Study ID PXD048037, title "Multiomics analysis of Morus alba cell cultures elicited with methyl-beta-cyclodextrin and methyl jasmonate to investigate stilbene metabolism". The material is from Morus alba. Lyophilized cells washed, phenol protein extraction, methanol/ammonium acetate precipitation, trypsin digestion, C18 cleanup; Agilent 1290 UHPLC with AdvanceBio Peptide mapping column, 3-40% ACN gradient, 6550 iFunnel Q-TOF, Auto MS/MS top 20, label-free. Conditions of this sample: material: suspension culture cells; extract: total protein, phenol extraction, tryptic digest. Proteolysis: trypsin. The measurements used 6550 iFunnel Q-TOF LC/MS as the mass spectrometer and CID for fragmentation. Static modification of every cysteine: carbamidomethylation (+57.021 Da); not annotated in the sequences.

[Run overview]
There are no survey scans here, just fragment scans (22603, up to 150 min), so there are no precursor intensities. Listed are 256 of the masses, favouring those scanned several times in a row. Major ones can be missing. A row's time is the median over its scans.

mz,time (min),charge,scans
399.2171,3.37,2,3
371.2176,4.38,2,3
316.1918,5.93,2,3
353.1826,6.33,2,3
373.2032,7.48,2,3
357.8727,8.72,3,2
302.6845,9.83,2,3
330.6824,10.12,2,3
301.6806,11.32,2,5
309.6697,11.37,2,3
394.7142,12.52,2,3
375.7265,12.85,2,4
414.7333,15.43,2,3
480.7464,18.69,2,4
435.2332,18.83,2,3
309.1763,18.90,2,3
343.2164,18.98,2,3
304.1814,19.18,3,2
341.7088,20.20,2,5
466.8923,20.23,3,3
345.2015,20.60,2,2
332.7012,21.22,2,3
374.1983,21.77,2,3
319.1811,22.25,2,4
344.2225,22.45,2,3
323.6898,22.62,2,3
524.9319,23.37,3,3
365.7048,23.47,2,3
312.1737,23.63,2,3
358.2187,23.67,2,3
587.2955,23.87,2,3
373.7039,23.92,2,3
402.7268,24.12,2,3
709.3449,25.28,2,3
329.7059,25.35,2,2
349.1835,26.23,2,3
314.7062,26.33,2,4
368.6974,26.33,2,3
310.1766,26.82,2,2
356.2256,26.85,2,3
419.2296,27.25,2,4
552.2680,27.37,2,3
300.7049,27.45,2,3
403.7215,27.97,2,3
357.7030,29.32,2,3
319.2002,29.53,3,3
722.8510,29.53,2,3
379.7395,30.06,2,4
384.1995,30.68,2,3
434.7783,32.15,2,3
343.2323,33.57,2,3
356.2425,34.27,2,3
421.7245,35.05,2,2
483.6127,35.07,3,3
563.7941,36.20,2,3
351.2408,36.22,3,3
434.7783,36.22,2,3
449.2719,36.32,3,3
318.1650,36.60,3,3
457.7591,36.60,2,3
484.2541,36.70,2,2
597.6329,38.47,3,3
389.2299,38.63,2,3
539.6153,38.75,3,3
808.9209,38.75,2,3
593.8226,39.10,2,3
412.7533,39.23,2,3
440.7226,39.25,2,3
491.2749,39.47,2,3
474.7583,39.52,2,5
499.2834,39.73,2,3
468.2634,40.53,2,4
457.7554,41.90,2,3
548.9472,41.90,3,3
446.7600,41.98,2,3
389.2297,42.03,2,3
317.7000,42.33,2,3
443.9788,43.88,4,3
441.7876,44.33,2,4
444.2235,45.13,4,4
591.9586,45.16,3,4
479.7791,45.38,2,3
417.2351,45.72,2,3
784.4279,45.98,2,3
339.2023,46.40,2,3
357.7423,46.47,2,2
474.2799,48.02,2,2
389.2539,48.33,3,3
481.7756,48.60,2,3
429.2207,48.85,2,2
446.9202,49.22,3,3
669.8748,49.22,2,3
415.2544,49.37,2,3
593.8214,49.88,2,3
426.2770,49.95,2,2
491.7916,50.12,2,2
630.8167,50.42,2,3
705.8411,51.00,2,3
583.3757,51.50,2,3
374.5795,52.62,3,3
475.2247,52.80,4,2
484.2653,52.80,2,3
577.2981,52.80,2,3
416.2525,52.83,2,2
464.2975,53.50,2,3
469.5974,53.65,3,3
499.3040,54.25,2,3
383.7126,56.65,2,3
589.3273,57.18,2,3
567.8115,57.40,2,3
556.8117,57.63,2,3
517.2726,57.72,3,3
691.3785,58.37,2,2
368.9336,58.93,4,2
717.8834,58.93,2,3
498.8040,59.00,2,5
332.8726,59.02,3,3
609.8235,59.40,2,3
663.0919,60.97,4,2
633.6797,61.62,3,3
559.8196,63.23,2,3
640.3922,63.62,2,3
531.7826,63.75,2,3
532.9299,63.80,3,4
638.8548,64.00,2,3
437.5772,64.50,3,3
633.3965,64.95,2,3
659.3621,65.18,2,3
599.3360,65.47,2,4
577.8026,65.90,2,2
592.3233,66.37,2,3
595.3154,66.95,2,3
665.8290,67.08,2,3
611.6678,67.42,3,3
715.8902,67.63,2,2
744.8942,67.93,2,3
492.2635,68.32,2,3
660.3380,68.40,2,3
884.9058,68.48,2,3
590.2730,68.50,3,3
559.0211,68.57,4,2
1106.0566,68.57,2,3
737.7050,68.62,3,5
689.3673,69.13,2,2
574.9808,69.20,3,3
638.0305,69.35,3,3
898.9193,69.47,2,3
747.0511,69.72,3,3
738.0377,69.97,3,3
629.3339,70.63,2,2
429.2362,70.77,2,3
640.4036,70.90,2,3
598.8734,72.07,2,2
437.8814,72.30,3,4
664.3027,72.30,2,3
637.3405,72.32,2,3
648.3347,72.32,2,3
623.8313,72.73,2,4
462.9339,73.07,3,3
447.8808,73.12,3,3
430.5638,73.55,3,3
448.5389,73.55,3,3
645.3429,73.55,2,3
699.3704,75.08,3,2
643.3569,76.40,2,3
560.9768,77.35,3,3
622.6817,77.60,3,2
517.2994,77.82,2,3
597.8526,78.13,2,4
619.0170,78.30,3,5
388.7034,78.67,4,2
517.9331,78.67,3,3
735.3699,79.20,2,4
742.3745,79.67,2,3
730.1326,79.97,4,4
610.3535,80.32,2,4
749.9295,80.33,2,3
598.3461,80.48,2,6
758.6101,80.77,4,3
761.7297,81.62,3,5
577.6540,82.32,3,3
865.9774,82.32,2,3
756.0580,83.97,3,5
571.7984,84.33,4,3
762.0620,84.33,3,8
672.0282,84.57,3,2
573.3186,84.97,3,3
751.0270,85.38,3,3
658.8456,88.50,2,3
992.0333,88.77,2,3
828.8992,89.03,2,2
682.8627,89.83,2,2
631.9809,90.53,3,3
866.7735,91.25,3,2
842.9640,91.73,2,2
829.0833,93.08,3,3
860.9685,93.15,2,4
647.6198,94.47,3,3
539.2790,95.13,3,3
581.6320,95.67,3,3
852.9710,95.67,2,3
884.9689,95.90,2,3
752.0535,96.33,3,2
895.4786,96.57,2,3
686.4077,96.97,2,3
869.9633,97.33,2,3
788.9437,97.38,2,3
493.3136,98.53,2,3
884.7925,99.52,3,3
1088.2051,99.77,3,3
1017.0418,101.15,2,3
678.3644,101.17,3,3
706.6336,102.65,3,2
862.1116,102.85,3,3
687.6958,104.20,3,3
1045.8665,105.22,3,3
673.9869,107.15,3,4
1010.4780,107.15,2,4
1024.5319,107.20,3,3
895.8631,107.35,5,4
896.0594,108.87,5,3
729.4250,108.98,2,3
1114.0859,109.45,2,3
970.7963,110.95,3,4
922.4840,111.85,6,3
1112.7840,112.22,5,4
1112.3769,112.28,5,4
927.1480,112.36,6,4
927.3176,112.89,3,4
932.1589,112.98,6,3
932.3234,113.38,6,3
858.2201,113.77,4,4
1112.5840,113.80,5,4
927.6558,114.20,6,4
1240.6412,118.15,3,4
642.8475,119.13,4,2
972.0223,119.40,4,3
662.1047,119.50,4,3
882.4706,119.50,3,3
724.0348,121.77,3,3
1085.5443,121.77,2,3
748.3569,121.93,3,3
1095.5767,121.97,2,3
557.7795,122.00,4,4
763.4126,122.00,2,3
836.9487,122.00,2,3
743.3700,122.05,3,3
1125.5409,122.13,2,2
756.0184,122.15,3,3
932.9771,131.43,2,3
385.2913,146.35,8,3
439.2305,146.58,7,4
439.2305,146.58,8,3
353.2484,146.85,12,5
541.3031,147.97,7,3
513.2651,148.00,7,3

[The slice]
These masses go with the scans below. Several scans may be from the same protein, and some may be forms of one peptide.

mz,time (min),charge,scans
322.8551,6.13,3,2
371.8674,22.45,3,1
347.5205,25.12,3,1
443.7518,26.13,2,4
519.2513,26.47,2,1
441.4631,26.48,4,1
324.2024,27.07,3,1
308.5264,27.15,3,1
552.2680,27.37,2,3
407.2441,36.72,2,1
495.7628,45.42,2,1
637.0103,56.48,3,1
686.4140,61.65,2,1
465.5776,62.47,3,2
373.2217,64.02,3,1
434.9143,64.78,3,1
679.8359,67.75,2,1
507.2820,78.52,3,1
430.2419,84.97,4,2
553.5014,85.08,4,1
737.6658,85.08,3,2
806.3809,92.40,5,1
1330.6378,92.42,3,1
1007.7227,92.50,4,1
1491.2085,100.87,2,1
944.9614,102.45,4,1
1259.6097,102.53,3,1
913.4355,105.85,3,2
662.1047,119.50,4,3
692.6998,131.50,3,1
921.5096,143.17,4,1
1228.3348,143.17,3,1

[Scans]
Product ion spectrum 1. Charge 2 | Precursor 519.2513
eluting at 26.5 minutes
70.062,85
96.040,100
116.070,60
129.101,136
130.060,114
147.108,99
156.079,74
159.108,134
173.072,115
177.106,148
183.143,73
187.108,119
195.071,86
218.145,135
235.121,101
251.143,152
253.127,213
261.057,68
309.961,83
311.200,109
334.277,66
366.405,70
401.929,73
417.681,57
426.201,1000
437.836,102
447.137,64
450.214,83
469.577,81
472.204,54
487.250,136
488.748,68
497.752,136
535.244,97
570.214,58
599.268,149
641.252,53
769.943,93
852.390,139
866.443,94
Peak identities: 156.079 y(1); 253.127 y(2); 570.214 y(5); 641.252 y(6); 426.201 y(8)++; 187.108 b(2); 235.121 y(2)-H2O; 599.268 internal PLASDD
Rank 1: SVPLASDDPH
Confidence in the match: 0.98

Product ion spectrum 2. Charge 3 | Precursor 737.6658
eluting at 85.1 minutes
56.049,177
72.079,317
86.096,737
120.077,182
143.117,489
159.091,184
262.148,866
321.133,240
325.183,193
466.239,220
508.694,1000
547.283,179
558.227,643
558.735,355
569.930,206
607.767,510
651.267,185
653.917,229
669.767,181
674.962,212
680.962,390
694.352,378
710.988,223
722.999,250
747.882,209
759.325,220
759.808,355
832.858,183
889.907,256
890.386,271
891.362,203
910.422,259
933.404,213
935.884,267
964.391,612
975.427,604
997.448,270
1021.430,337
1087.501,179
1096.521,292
Peak identities: 262.148 y(2); 547.283 y(5); 694.352 y(6); 910.422 y(8); 997.448 y(9); 1096.521 y(10); 935.884 y(16)++; 964.391 y(17)++; 680.962 y(18)+++; 143.117 a(2); 72.079 imm V; 86.096 imm L/I
Rank 1: GILGYTEEDVVSTDFIGDSR, carrying a calcium ion in place of two protons (+37.947 Da) at an undetermined site
Confidence in the match: 0.40

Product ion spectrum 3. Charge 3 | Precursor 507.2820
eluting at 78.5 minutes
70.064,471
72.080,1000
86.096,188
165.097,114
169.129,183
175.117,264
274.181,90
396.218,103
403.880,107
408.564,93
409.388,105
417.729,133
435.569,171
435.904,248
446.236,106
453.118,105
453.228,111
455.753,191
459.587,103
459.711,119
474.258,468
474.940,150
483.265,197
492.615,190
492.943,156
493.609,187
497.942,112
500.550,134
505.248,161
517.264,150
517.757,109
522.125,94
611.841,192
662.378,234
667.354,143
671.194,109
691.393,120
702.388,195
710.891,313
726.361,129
Peak identities: nothing assigned
Rank 1: unassigned

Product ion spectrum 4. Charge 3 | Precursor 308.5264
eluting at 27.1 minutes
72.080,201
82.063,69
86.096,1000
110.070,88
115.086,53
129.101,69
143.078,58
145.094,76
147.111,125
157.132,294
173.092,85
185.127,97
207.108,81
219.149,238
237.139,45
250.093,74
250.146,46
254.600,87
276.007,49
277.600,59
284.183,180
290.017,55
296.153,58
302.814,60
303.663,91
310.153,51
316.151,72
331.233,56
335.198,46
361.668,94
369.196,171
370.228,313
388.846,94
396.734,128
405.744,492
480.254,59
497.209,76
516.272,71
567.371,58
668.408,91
Peak identities: 147.111 y(1); 331.233 y(3); 567.371 y(5); 284.183 y(5)++; 668.408 y(6); 370.228 y(7)++; 405.744 y(8)++; 185.127 b(2); 129.101 y(1)-H2O; 396.734 y(8)-H2O++; 157.132 a(2); 173.092 internal AT; 72.080 imm V; 86.096 imm L/I; 110.070 imm H
Rank 1: LAATHVALK
Confidence in the match: 0.99

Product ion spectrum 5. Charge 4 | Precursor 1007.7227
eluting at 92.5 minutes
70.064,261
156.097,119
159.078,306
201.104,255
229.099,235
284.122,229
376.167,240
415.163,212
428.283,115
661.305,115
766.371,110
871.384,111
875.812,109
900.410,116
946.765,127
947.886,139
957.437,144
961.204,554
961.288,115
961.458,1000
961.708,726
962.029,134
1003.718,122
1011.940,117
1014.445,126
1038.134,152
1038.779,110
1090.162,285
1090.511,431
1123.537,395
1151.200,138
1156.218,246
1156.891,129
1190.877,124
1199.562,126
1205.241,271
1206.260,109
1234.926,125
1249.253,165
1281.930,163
Peak identities: 428.283 y(4); 1038.134 y(27)+++; 1090.162 y(29)+++; 1156.218 y(31)+++; 1205.241 y(32)+++; 961.204 y(34)++++; 284.122 b(3); 415.163 b(4); 661.305 b(6); 1014.445 b(27)+++; 159.078 a(2); 376.167 internal PMF; 70.064 imm P; 961.458 y(34)++++ isotope; 961.708 y(34)++++ 2nd isotope
Rank 1: DAPMFVVGVNEHEYKPELDIVSNASCTTNCLAPLAK, carrying a potassium ion in place of a proton (+37.956 Da) at an undetermined site
Confidence in the match: 0.40

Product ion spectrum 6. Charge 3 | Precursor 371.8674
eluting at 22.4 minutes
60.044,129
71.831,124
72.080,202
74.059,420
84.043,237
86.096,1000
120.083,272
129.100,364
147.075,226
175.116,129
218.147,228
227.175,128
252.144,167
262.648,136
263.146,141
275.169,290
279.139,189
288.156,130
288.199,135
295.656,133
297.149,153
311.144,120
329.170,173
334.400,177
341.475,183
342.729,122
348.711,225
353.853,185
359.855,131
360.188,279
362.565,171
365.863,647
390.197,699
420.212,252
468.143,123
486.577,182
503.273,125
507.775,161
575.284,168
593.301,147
Peak identities: 74.059 y(1)++; 218.147 y(2); 275.169 y(3); 390.197 y(4); 503.273 y(5); 252.144 y(5)++; 295.656 y(6)++; 262.648 b(5)++; 420.212 b(8)++; 129.100 y(1)-H2O; 593.301 b(6)-H2O; 297.149 b(6)-H2O++; 365.863 precursor-H2O+++; 60.044 imm S; 86.096 imm L/I
Rank 1: TAHLTSLDGAK
Confidence in the match: 0.98

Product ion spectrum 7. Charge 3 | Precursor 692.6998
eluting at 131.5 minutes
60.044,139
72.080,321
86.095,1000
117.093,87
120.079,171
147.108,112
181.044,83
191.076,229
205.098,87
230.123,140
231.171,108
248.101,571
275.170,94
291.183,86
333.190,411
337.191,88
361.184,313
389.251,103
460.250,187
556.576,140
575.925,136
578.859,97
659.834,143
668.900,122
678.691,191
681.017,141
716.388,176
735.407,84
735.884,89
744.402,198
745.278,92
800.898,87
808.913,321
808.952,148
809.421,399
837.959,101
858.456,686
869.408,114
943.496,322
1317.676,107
Peak identities: 275.170 y(2); 1317.676 y(12); 744.402 y(14)++; 808.913 y(15)++; 858.456 y(16)++; 943.496 y(18)++; 248.101 b(2); 361.184 b(3); 460.250 b(4); 735.884 y(14)-NH3++; 333.190 a(3); 60.044 imm S; 72.080 imm V; 86.095 imm L/I; 120.079 imm F; 809.421 y(15)++ isotope
Rank 1: [Carbamyl]-FGIVEGLMTTVHSITATQK
Confidence in the match: 0.40

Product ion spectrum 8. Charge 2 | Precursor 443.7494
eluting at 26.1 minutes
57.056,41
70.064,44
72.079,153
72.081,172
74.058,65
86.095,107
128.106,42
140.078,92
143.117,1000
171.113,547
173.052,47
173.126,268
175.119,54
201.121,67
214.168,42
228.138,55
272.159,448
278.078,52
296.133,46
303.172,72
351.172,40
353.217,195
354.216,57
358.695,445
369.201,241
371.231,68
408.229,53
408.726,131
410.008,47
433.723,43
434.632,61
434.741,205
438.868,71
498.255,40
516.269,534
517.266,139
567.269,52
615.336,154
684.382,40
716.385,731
Peak identities: 175.119 y(1); 369.201 y(3); 516.269 y(4); 615.336 y(5); 716.385 y(6); 358.695 y(6)++; 408.229 y(7)++; 171.113 b(2); 272.159 b(3); 371.231 b(4); 498.255 y(4)-H2O; 353.217 b(4)-H2O; 143.117 a(2); 434.741 precursor-H2O++; 201.121 internal VT; 72.081 imm V
Rank 1: AVTVFGHR
Confidence in the match: 0.99

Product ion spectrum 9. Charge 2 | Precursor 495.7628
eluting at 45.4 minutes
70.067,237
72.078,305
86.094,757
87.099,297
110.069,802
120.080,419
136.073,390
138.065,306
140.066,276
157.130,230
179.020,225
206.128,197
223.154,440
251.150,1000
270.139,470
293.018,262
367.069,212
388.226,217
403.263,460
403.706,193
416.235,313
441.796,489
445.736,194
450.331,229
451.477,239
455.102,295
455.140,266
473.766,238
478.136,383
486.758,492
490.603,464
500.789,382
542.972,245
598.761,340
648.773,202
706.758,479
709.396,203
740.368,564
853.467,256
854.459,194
Peak identities: 740.368 y(6); 853.467 y(7); 251.150 b(2); 223.154 a(2); 486.758 precursor-H2O++; 86.094 imm L/I; 110.069 imm H; 120.080 imm F
Rank 1: HLSSIMFR
Confidence in the match: 0.90

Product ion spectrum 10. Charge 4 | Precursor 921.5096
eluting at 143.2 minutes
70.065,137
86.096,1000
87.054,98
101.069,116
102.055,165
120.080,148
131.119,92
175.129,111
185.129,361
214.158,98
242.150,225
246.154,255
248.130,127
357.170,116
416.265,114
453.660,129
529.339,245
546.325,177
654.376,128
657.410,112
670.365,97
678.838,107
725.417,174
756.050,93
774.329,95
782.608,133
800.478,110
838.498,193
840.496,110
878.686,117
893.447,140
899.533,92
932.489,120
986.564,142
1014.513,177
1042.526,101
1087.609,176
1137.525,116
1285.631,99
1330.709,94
Peak identities: 246.154 y(2); 416.265 y(4); 529.339 y(5); 657.410 y(6); 800.478 y(7); 899.533 y(8); 986.564 y(9); 1087.609 y(10); 1330.709 y(12); 185.129 b(2); 654.376 b(6); 725.417 b(7); 838.498 b(8); 242.150 internal LQ; 86.096 imm L/I; 87.054 imm N; 102.055 imm E; 120.080 imm F
Rank 1: ALLQDIAILTGAEFQASDLGLLVENTSVE[Methyl]QLGIAR
Confidence in the match: 0.40

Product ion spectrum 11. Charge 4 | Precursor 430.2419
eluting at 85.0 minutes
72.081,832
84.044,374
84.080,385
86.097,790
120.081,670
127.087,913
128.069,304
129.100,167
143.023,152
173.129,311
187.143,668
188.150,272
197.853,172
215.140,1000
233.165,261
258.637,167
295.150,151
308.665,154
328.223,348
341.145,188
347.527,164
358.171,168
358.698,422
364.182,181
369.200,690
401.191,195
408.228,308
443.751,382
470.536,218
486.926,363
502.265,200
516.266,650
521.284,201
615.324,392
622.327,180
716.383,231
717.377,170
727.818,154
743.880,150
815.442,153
Relative to scan 8, this peptide measures about 831.45 Da heavier. Recurring here: scan 8's y(3), y(4), y(5), y(6), y(6)++ and y(7)++.
Peak identities: 369.200 y(3); 516.266 y(4); 258.637 y(4)++; 615.324 y(5); 716.383 y(6); 358.698 y(6)++; 815.442 y(7); 408.228 y(7)++; 443.751 y(8)++; 622.327 y(11)++; 215.140 b(2); 328.223 b(3); 295.150 y(2)-NH3; 743.880 y(13)-NH3++; 187.143 a(2); 358.171 internal GEK[Carbamyl]; 72.081 imm V; 84.044 imm E-H2O; 86.097 imm L/I; 120.081 imm F
Rank 1: TLLFGEK[Carbamyl]AVTVFGHR
Confidence in the match: 0.85

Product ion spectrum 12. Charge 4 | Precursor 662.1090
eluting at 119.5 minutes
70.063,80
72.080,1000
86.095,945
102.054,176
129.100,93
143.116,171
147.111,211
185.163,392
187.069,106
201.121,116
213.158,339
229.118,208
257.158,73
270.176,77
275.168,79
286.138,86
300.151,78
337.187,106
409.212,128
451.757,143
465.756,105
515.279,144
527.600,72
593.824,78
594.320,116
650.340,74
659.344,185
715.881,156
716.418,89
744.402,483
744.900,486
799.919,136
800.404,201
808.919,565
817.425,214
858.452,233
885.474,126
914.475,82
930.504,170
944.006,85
Peak identities: nothing assigned
Rank 1: unknown

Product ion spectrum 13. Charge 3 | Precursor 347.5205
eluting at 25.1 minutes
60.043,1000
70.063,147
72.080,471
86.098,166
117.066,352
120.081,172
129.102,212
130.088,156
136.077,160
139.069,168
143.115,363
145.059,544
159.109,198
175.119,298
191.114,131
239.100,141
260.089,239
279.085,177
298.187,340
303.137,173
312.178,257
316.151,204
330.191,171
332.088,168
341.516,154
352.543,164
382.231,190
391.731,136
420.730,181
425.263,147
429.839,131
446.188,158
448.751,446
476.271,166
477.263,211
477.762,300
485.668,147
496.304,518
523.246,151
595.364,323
Peak identities: 175.119 y(1); 312.178 y(2); 425.263 y(3); 496.304 y(4); 595.364 y(5); 298.187 y(5)++; 448.751 y(8)++; 477.263 y(9)++; 145.059 b(2); 260.089 b(3); 446.188 b(5); 382.231 y(7)-H2O++; 60.043 a(1); 117.066 a(2); 341.516 precursor-H2O+++; 72.080 imm V; 86.098 imm L/I
Rank 1: SGDSVVALHR
Confidence in the match: 0.99

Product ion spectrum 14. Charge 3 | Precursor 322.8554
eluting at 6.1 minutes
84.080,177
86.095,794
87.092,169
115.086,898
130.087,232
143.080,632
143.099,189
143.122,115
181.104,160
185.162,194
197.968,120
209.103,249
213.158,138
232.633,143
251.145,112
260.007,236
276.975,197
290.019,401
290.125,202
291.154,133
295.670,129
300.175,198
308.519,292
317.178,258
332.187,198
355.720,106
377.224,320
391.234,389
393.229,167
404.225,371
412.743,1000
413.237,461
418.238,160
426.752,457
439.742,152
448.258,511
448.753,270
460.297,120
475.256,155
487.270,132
Peak identities: 377.224 y(7)++; 412.743 y(8)++; 448.258 y(9)++; 143.080 b(2); 232.633 b(5)++; 300.175 y(6)-NH3++; 404.225 y(8)-NH3++; 439.742 y(9)-NH3++; 115.086 a(2); 317.178 precursor-NH3+++; 209.103 internal AH; 84.080 imm K-NH3; 86.095 imm L/I
Rank 1: AAAHLKGGAK[Carbamyl]
Confidence in the match: 0.60
Other contenders: AAAHLK[Carbamyl]GGAK (0.25)

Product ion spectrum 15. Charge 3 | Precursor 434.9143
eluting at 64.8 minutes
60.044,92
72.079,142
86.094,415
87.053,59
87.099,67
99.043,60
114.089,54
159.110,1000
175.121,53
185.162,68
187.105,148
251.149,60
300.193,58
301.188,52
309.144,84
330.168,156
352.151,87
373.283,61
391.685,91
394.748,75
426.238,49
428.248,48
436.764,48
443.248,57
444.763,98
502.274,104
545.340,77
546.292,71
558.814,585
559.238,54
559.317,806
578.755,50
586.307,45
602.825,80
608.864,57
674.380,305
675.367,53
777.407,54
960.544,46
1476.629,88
Peak identities: 175.121 y(1); 545.340 y(4); 674.380 y(5); 444.763 y(7)++; 502.274 y(8)++; 558.814 y(9)++; 187.105 b(2); 300.193 b(3); 60.044 a(1); 159.110 a(2); 330.168 internal IDT; 443.248 internal IDTI; 72.079 imm V; 86.094 imm L/I; 87.099 imm L/I isotope; 559.317 y(9)++ isotope
Rank 1: SVIDTIEELKR
Confidence in the match: 0.99

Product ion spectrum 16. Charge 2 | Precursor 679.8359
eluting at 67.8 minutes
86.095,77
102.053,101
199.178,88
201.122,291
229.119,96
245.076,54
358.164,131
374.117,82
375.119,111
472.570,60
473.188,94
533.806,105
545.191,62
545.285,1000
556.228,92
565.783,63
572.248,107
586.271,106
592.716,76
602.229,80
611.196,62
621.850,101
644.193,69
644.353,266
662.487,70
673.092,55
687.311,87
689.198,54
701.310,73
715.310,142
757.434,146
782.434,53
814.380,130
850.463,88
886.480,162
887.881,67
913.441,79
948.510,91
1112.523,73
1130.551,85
Peak identities: nothing assigned
Rank 1: unidentified

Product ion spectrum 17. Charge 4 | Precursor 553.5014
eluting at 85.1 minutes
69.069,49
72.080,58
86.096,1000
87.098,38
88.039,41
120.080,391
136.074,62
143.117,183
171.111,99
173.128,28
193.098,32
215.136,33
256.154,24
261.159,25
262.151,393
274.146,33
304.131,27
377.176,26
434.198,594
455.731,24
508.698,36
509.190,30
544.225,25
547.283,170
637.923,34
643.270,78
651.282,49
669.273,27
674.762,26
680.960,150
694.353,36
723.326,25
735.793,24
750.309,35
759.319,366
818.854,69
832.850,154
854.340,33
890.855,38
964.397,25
Peak identities: 262.151 y(2); 377.176 y(3); 434.198 y(4); 547.283 y(5); 274.146 y(5)++; 694.353 y(6); 854.340 y(15)++; 964.397 y(17)++; 171.111 b(2); 143.117 a(2); 261.159 internal FI; 72.080 imm V; 86.096 imm L/I; 88.039 imm D; 120.080 imm F; 136.074 imm Y; 87.098 imm L/I isotope
Rank 1: GILGYTEEDVVSTDFIGDSR with a calcium ion in place of two protons (+37.947 Da) (unlocalised)
Confidence in the match: 0.40

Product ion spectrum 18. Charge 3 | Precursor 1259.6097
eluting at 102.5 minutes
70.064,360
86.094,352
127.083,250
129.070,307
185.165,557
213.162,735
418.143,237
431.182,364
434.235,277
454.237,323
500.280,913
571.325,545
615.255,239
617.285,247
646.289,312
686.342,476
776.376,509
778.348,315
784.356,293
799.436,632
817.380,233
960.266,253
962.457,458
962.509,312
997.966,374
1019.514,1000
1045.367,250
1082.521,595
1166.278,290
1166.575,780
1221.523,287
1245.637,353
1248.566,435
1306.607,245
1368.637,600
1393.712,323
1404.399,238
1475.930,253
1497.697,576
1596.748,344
Peak identities: 500.280 y(4); 571.325 y(5); 686.342 y(6); 799.436 y(7); 962.509 y(8); 1019.514 y(9); 1166.575 y(10); 1368.637 y(12); 1497.697 y(13); 1596.748 y(14); 213.162 b(2); 1393.712 b(13); 962.457 b(18)++; 997.966 b(19)++; 1082.521 b(21)-NH3++; 185.165 a(2); 70.064 imm P; 86.094 imm L/I
Rank 1: LVTVEEGFPQHGVGAEICASVVEDSFGYLDAPVER
Confidence in the match: 0.90

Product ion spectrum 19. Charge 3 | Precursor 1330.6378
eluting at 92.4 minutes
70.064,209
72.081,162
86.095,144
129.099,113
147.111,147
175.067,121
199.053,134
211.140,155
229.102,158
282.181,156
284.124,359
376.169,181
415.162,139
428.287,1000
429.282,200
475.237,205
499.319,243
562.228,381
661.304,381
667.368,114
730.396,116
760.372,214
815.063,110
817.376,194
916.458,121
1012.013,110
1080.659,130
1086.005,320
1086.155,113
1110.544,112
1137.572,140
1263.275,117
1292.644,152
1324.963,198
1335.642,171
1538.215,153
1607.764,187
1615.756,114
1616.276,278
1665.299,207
Peak identities: 147.111 y(1); 428.287 y(4); 499.319 y(5); 1335.642 y(12); 1607.764 y(15); 1137.572 y(21)++; 1615.756 y(29)++; 1665.299 y(30)++; 284.124 b(3); 415.162 b(4); 562.228 b(5); 661.304 b(6); 760.372 b(7); 817.376 b(8); 916.458 b(9); 1086.005 b(19)++; 1292.644 b(23)++; 1324.963 precursor-NH3+++; 282.181 internal LAP; 376.169 internal PMF; 475.237 internal PMFV; 667.368 internal PELDIV; 70.064 imm P; 72.081 imm V; 86.095 imm L/I
Rank 1: DAPMFVVGVNEHEYKPELDIVSNASCTTNCLAPLAK
Confidence in the match: 0.90

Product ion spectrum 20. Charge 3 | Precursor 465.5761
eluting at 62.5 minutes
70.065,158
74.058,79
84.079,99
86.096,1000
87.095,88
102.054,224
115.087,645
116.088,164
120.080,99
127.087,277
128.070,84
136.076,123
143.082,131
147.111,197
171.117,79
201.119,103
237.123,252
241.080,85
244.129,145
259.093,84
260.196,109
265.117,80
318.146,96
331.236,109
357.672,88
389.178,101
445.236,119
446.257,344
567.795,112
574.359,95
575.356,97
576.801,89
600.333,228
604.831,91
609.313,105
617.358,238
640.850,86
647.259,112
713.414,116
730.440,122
Peak identities: 147.111 y(1); 74.058 y(1)++; 260.196 y(2); 331.236 y(3); 446.257 y(4); 617.358 y(5); 730.440 y(6); 143.082 b(2); 244.129 b(3); 600.333 y(5)-NH3; 713.414 y(6)-NH3; 567.795 y(9)-NH3++; 389.178 b(4)-H2O; 647.259 b(6)-H2O; 115.087 a(2); 237.123 internal TY-CO; 241.080 internal EE-H2O; 259.093 internal EE; 265.117 internal TY; 86.096 imm L/I; 102.054 imm E; 136.076 imm Y
Rank 1: AATYEEIK[Carbamyl]DAIK
Confidence in the match: 0.90

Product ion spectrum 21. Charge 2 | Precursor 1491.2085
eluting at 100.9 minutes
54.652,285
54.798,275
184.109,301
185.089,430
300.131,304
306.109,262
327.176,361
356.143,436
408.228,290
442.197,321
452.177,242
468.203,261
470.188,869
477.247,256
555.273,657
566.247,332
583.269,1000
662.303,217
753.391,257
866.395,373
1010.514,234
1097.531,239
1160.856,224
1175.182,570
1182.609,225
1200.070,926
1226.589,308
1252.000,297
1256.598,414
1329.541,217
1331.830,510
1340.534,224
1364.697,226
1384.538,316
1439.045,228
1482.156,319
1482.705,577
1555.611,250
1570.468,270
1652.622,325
Peak identities: 753.391 y(6); 1010.514 y(9); 1097.531 y(10); 1226.589 y(11); 1200.070 y(22)++; 1256.598 y(23)++; 470.188 b(4); 583.269 b(5); 866.395 b(7); 452.177 b(4)-H2O; 566.247 b(5)-NH3; 662.303 b(6)-H2O; 184.109 a(2); 555.273 a(5); 1482.705 precursor-NH3++; 356.143 internal PEE
Rank 1: NPEEIPWGETGAD[Methyl]FVVESTGVFTDKDK
Confidence in the match: 0.20
Other contenders: NPEEIPWGE[Methyl]TGADFVVESTGVFTDKDK (0.15)

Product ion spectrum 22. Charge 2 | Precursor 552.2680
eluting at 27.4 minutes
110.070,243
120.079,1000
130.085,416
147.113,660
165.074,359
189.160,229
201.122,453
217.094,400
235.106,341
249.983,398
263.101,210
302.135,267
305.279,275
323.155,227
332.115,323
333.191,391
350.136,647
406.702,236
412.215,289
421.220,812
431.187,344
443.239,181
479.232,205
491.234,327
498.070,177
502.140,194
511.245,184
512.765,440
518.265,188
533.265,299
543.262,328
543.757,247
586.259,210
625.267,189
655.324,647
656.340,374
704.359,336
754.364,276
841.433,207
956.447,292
Peak identities: 147.113 y(1); 333.191 y(2); 518.265 y(4); 655.324 y(5); 841.433 y(7); 421.220 y(7)++; 956.447 y(8); 263.101 b(2); 350.136 b(3); 586.259 b(5); 130.085 y(1)-NH3; 443.239 y(3)-H2O; 412.215 y(7)-H2O++; 431.187 b(4)-H2O; 625.267 b(6)-H2O; 235.106 a(2); 543.262 precursor-H2O++; 543.757 precursor-NH3++; 302.135 internal DSV; 110.070 imm H; 120.079 imm F
Rank 1: FDSVHGQWK
Confidence in the match: 0.99

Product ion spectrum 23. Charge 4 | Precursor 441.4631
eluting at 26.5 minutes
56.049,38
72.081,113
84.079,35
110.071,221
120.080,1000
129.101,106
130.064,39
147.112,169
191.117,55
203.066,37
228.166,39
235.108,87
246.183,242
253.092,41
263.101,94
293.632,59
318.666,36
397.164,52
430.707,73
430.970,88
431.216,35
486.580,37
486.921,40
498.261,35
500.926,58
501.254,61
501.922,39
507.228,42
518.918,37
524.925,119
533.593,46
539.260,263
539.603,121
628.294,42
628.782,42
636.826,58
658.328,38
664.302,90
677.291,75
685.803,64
Peak identities: 147.112 y(1); 246.183 y(2); 498.261 y(4); 500.926 y(12)+++; 539.260 y(13)+++; 263.101 b(2); 293.632 b(5)++; 129.101 y(1)-H2O; 235.108 a(2); 203.066 internal DS; 253.092 internal HD; 72.081 imm V; 84.079 imm K-NH3; 110.071 imm H; 120.080 imm F
Rank 1: FDSVHGQWK[Carbamyl]HHDVK
Confidence in the match: 0.35

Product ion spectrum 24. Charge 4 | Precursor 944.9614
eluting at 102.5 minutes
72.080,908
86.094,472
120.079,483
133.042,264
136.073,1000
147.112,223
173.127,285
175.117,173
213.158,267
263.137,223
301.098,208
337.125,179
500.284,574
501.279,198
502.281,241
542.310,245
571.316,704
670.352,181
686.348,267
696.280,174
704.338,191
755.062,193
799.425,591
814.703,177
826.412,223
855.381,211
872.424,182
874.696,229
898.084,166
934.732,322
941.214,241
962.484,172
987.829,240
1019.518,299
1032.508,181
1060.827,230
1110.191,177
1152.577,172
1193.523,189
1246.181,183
Same neutral mass as scan 18, in a different charge state and at about the same time. The peaks in common include that scan's b(2), y(4), y(5), y(6), y(7) and y(9).
Peak identities: 175.117 y(1); 500.284 y(4); 571.316 y(5); 686.348 y(6); 799.425 y(7); 962.484 y(8); 1019.518 y(9); 213.158 b(2); 542.310 b(5); 1032.508 b(20)-H2O++; 72.080 imm V; 86.094 imm L/I; 120.079 imm F; 133.042 imm C(cam); 136.073 imm Y
Rank 1: LVTVEEGFPQHGVGAEICASVVEDSFGYLDAPVER
Confidence in the match: 0.90

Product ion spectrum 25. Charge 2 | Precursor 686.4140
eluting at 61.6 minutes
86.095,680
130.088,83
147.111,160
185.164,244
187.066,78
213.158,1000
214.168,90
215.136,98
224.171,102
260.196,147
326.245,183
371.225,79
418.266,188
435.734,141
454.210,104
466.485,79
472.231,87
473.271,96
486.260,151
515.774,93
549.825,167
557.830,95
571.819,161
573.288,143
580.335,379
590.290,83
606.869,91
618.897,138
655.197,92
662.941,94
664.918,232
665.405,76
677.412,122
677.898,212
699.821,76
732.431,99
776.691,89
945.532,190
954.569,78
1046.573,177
Peak identities: 147.111 y(1); 260.196 y(2); 418.266 y(4); 945.532 y(8); 473.271 y(8)++; 1046.573 y(9); 580.335 y(10)++; 213.158 b(2); 326.245 b(3); 954.569 b(8); 130.088 y(1)-NH3; 571.819 y(10)-NH3++; 185.164 a(2); 677.412 precursor-H2O++; 677.898 precursor-NH3++; 215.136 internal IT; 86.095 imm L/I
Rank 1: VLITDQK[Carbamyl]ISAIK
Confidence in the match: 0.60

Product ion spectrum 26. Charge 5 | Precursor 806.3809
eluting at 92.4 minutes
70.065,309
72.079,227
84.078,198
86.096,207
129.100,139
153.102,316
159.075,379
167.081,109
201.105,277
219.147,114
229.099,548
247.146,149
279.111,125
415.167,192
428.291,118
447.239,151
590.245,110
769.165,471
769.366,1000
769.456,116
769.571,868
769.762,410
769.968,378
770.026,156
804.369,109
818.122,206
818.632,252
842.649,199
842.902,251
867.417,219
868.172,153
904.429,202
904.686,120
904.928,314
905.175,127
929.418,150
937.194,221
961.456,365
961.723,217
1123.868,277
Peak identities: 428.291 y(4); 804.369 y(15)++; 769.165 y(34)^5; 415.167 b(4); 159.075 a(2); 70.065 imm P; 72.079 imm V; 86.096 imm L/I; 769.366 y(34)^5 isotope; 769.571 y(34)^5 2nd isotope
Rank 1: DAPMFVVGVNEHEYKPELDIVSNASCTTNCLAPLAK with a potassium ion in place of a proton (+37.956 Da) (unlocalised)
Confidence in the match: 0.40

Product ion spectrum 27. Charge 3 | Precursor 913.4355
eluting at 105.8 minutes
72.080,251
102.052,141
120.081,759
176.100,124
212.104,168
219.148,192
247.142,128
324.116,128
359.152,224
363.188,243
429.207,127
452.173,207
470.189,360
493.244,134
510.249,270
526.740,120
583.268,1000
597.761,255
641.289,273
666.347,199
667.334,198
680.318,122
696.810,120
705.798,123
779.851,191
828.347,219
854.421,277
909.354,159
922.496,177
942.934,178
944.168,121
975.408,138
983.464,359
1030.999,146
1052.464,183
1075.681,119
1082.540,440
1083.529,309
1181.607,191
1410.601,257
Peak identities: nothing assigned
Rank 1: unassigned

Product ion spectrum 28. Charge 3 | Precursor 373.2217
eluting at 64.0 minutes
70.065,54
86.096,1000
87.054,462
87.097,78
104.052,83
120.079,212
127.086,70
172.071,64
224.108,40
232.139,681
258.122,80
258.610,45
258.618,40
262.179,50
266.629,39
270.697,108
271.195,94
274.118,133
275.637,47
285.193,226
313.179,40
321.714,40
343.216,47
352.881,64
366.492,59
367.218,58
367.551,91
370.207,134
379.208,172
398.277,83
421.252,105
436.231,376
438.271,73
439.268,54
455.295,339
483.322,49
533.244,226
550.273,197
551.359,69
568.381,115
Peak identities: 232.139 y(2); 379.208 y(3); 436.231 y(4); 550.273 y(5); 275.637 y(5)++; 285.193 b(2); 398.277 b(3); 455.295 b(4); 568.381 b(5); 533.244 y(5)-NH3; 438.271 b(4)-NH3; 551.359 b(5)-NH3; 367.218 precursor-H2O+++; 367.551 precursor-NH3+++; 172.071 internal NG; 86.096 imm L/I; 87.054 imm N; 120.079 imm F; 87.097 imm L/I isotope
Rank 1: IK[Carbamyl]IGINGFGR
Confidence in the match: 0.65
Other contenders: [Carbamyl]-IKIGINGFGR (0.25)

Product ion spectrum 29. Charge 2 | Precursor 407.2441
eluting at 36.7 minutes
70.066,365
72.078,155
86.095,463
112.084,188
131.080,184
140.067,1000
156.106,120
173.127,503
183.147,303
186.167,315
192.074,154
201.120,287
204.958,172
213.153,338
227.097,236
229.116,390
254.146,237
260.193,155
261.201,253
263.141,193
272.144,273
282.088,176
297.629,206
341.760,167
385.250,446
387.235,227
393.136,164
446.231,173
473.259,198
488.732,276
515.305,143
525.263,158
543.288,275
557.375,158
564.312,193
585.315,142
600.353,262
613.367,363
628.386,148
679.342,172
Peak identities: 385.250 y(3); 613.367 y(5); 201.120 b(2); 173.127 a(2); 70.066 imm P; 72.078 imm V; 86.095 imm L/I
Rank 1: SIVEPIR
Confidence in the match: 0.60

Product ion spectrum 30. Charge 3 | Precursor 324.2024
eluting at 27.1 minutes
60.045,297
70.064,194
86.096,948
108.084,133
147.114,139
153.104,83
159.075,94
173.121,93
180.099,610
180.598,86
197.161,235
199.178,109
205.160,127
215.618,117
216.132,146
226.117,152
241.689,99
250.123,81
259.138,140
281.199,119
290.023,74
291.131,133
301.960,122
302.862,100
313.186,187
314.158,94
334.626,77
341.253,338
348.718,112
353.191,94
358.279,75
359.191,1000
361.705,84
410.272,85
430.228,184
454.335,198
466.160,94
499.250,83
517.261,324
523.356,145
Peak identities: 147.114 y(1); 359.191 y(3); 180.099 y(3)++; 430.228 y(4); 215.618 y(4)++; 517.261 y(5); 259.138 y(5)++; 341.253 b(3); 454.335 b(4); 499.250 y(5)-H2O; 523.356 b(5)-H2O; 159.075 internal SA; 60.045 imm S; 70.064 imm P; 86.096 imm L/I
Rank 1: KVIISAPS[Formyl]K
Confidence in the match: 0.85

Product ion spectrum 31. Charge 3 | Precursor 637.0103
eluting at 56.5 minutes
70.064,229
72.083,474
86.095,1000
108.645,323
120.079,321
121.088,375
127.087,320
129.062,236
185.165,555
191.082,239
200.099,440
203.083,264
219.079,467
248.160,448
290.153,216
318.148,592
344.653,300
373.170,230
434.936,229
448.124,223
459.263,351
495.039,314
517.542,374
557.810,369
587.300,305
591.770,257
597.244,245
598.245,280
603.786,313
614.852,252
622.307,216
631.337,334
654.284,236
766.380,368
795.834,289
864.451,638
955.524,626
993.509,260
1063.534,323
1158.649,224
Peak identities: 248.160 y(2); 864.451 y(7); 1063.534 y(9); 459.263 b(9)++; 766.380 b(14)-NH3++; 185.165 a(2); 631.337 precursor-NH3+++; 70.064 imm P; 72.083 imm V; 86.095 imm L/I
Rank 1: VISHPQALAQCELTLTK
Confidence in the match: 0.90

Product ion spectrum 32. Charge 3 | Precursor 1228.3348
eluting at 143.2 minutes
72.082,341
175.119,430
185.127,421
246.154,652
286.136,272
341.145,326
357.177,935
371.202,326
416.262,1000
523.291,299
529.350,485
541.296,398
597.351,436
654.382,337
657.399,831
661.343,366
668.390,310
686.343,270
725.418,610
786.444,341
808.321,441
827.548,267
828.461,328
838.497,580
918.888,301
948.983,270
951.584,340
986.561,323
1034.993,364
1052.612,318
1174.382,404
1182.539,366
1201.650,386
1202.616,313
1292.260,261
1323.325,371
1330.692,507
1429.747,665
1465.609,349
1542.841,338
Peak identities: nothing assigned
Rank 1: unknown

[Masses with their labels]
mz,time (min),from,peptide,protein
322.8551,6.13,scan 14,AAAHLKGGAK[Carbamyl] (site uncertain),Glyceraldehyde-3-phosphate dehydrogenase (W9RTC6)
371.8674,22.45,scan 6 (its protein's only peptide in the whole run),TAHLTSLDGAK,NAD-dependent epimerase/dehydratase domain-containing protein (W9RTJ3) (rests on one peptide)
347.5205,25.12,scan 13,SGDSVVALHR,Pyruvate kinase (W9RZ26)
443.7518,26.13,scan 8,AVTVFGHR,Glyceraldehyde-3-phosphate dehydrogenase (W9RTC6)
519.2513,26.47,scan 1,SVPLASDDPH,Sucrose synthase (W9QMM2)
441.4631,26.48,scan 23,FDSVHGQWK[Carbamyl]HHDVK (only a guess),"Glyceraldehyde-3-phosphate dehydrogenase (W9RTC6), if the peptide is right"
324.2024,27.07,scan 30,KVIISAPS[Formyl]K,Glyceraldehyde-3-phosphate dehydrogenase (W9RTC6)
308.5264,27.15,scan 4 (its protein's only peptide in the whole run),LAATHVALK,Protein FLX-like 1 (W9R1J6) (rests on one peptide)
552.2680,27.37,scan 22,FDSVHGQWK,Glyceraldehyde-3-phosphate dehydrogenase (W9RTC6)
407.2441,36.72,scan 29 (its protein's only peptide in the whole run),SIVEPIR (uncertain),"NADH:ubiquinone reductase (non-electrogenic) (W9QEJ3), if the peptide is right (rests on one peptide)"
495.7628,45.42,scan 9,HLSSIMFR,Sucrose synthase (W9QMM2)
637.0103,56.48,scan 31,VISHPQALAQCELTLTK,Arogenate dehydratase (W9R3D1)
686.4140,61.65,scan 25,VLITDQK[Carbamyl]ISAIK (uncertain),"RuBisCO large subunit-binding protein subunit alpha (W9SAI5), if the peptide is right"
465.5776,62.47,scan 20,AATYEEIK[Carbamyl]DAIK,Glyceraldehyde-3-phosphate dehydrogenase (W9RTC6)
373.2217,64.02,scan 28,IK[Carbamyl]IGINGFGR (site uncertain),Glyceraldehyde-3-phosphate dehydrogenase (W9RTC6)
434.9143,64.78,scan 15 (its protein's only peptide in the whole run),SVIDTIEELKR,3-hydroxyisobutyryl-CoA hydrolase (W9QGL4) (rests on one peptide)
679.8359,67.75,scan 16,unknown,-
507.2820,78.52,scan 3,unknown,-
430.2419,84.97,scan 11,TLLFGEK[Carbamyl]AVTVFGHR,Glyceraldehyde-3-phosphate dehydrogenase (W9RTC6)
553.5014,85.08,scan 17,"GILGYTEEDVVSTDFIGDSR plus a calcium ion in place of two protons (+37.947 Da), site not determined (only a guess)","a variant or close relative of Glyceraldehyde-3-phosphate dehydrogenase (W9RTC6), if the peptide is right"
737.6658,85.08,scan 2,GILGYTEEDVVSTDFIGDSR + a calcium ion in place of two protons (+37.947 Da) (site open) (only a guess),"a variant or close relative of Glyceraldehyde-3-phosphate dehydrogenase (W9RTC6), if the peptide is right"
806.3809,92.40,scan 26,DAPMFVVGVNEHEYKPELDIVSNASCTTNCLAPLAK with a potassium ion in place of a proton (+37.956 Da); the site is not settled (only a guess),"Glyceraldehyde-3-phosphate dehydrogenase (W9RTC6), if the peptide is right"
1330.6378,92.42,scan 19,DAPMFVVGVNEHEYKPELDIVSNASCTTNCLAPLAK,Glyceraldehyde-3-phosphate dehydrogenase (W9RTC6)
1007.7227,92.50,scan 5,DAPMFVVGVNEHEYKPELDIVSNASCTTNCLAPLAK + a potassium ion in place of a proton (+37.956 Da) (site open) (only a guess),"Glyceraldehyde-3-phosphate dehydrogenase (W9RTC6), if the peptide is right"
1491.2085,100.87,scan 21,NPEEIPWGETGAD[Methyl]FVVESTGVFTDKDK (only a guess),"Glyceraldehyde-3-phosphate dehydrogenase (W9RTC6), if the peptide is right"
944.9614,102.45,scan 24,LVTVEEGFPQHGVGAEICASVVEDSFGYLDAPVER,Pyruvate dehydrogenase E1 component subunit beta (W9QLJ3)
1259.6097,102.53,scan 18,LVTVEEGFPQHGVGAEICASVVEDSFGYLDAPVER,Pyruvate dehydrogenase E1 component subunit beta (W9QLJ3)
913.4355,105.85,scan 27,unknown,-
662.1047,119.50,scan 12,unknown,-
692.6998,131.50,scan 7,[Carbamyl]-FGIVEGLMTTVHSITATQK (only a guess),"Glyceraldehyde-3-phosphate dehydrogenase (W9RTC6), if the peptide is right"
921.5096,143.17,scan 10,ALLQDIAILTGAEFQASDLGLLVENTSVE[Methyl]QLGIAR (only a guess),"RuBisCO large subunit-binding protein subunit alpha (W9SAI5), if the peptide is right"
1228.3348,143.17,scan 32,unknown,-

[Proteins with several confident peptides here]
- Scans 1 and 9: 2 peptides of Sucrose synthase (L484_011123, W9QMM2, Morus notabilis). These scans cover residues 68-75 and 705-714 of its 714 residues.
- Scans 8, 11, 14, 19, 20, 22, 28 and 30: 8 peptides of Glyceraldehyde-3-phosphate dehydrogenase (L484_006727, W9RTC6, Morus notabilis). These scans cover residues 7-16, 52-60, 71-85, 113-167 and 257-268 of its 341 residues. Scans 2, 5, 7, 17, 21, 23 and 26 may belong here too.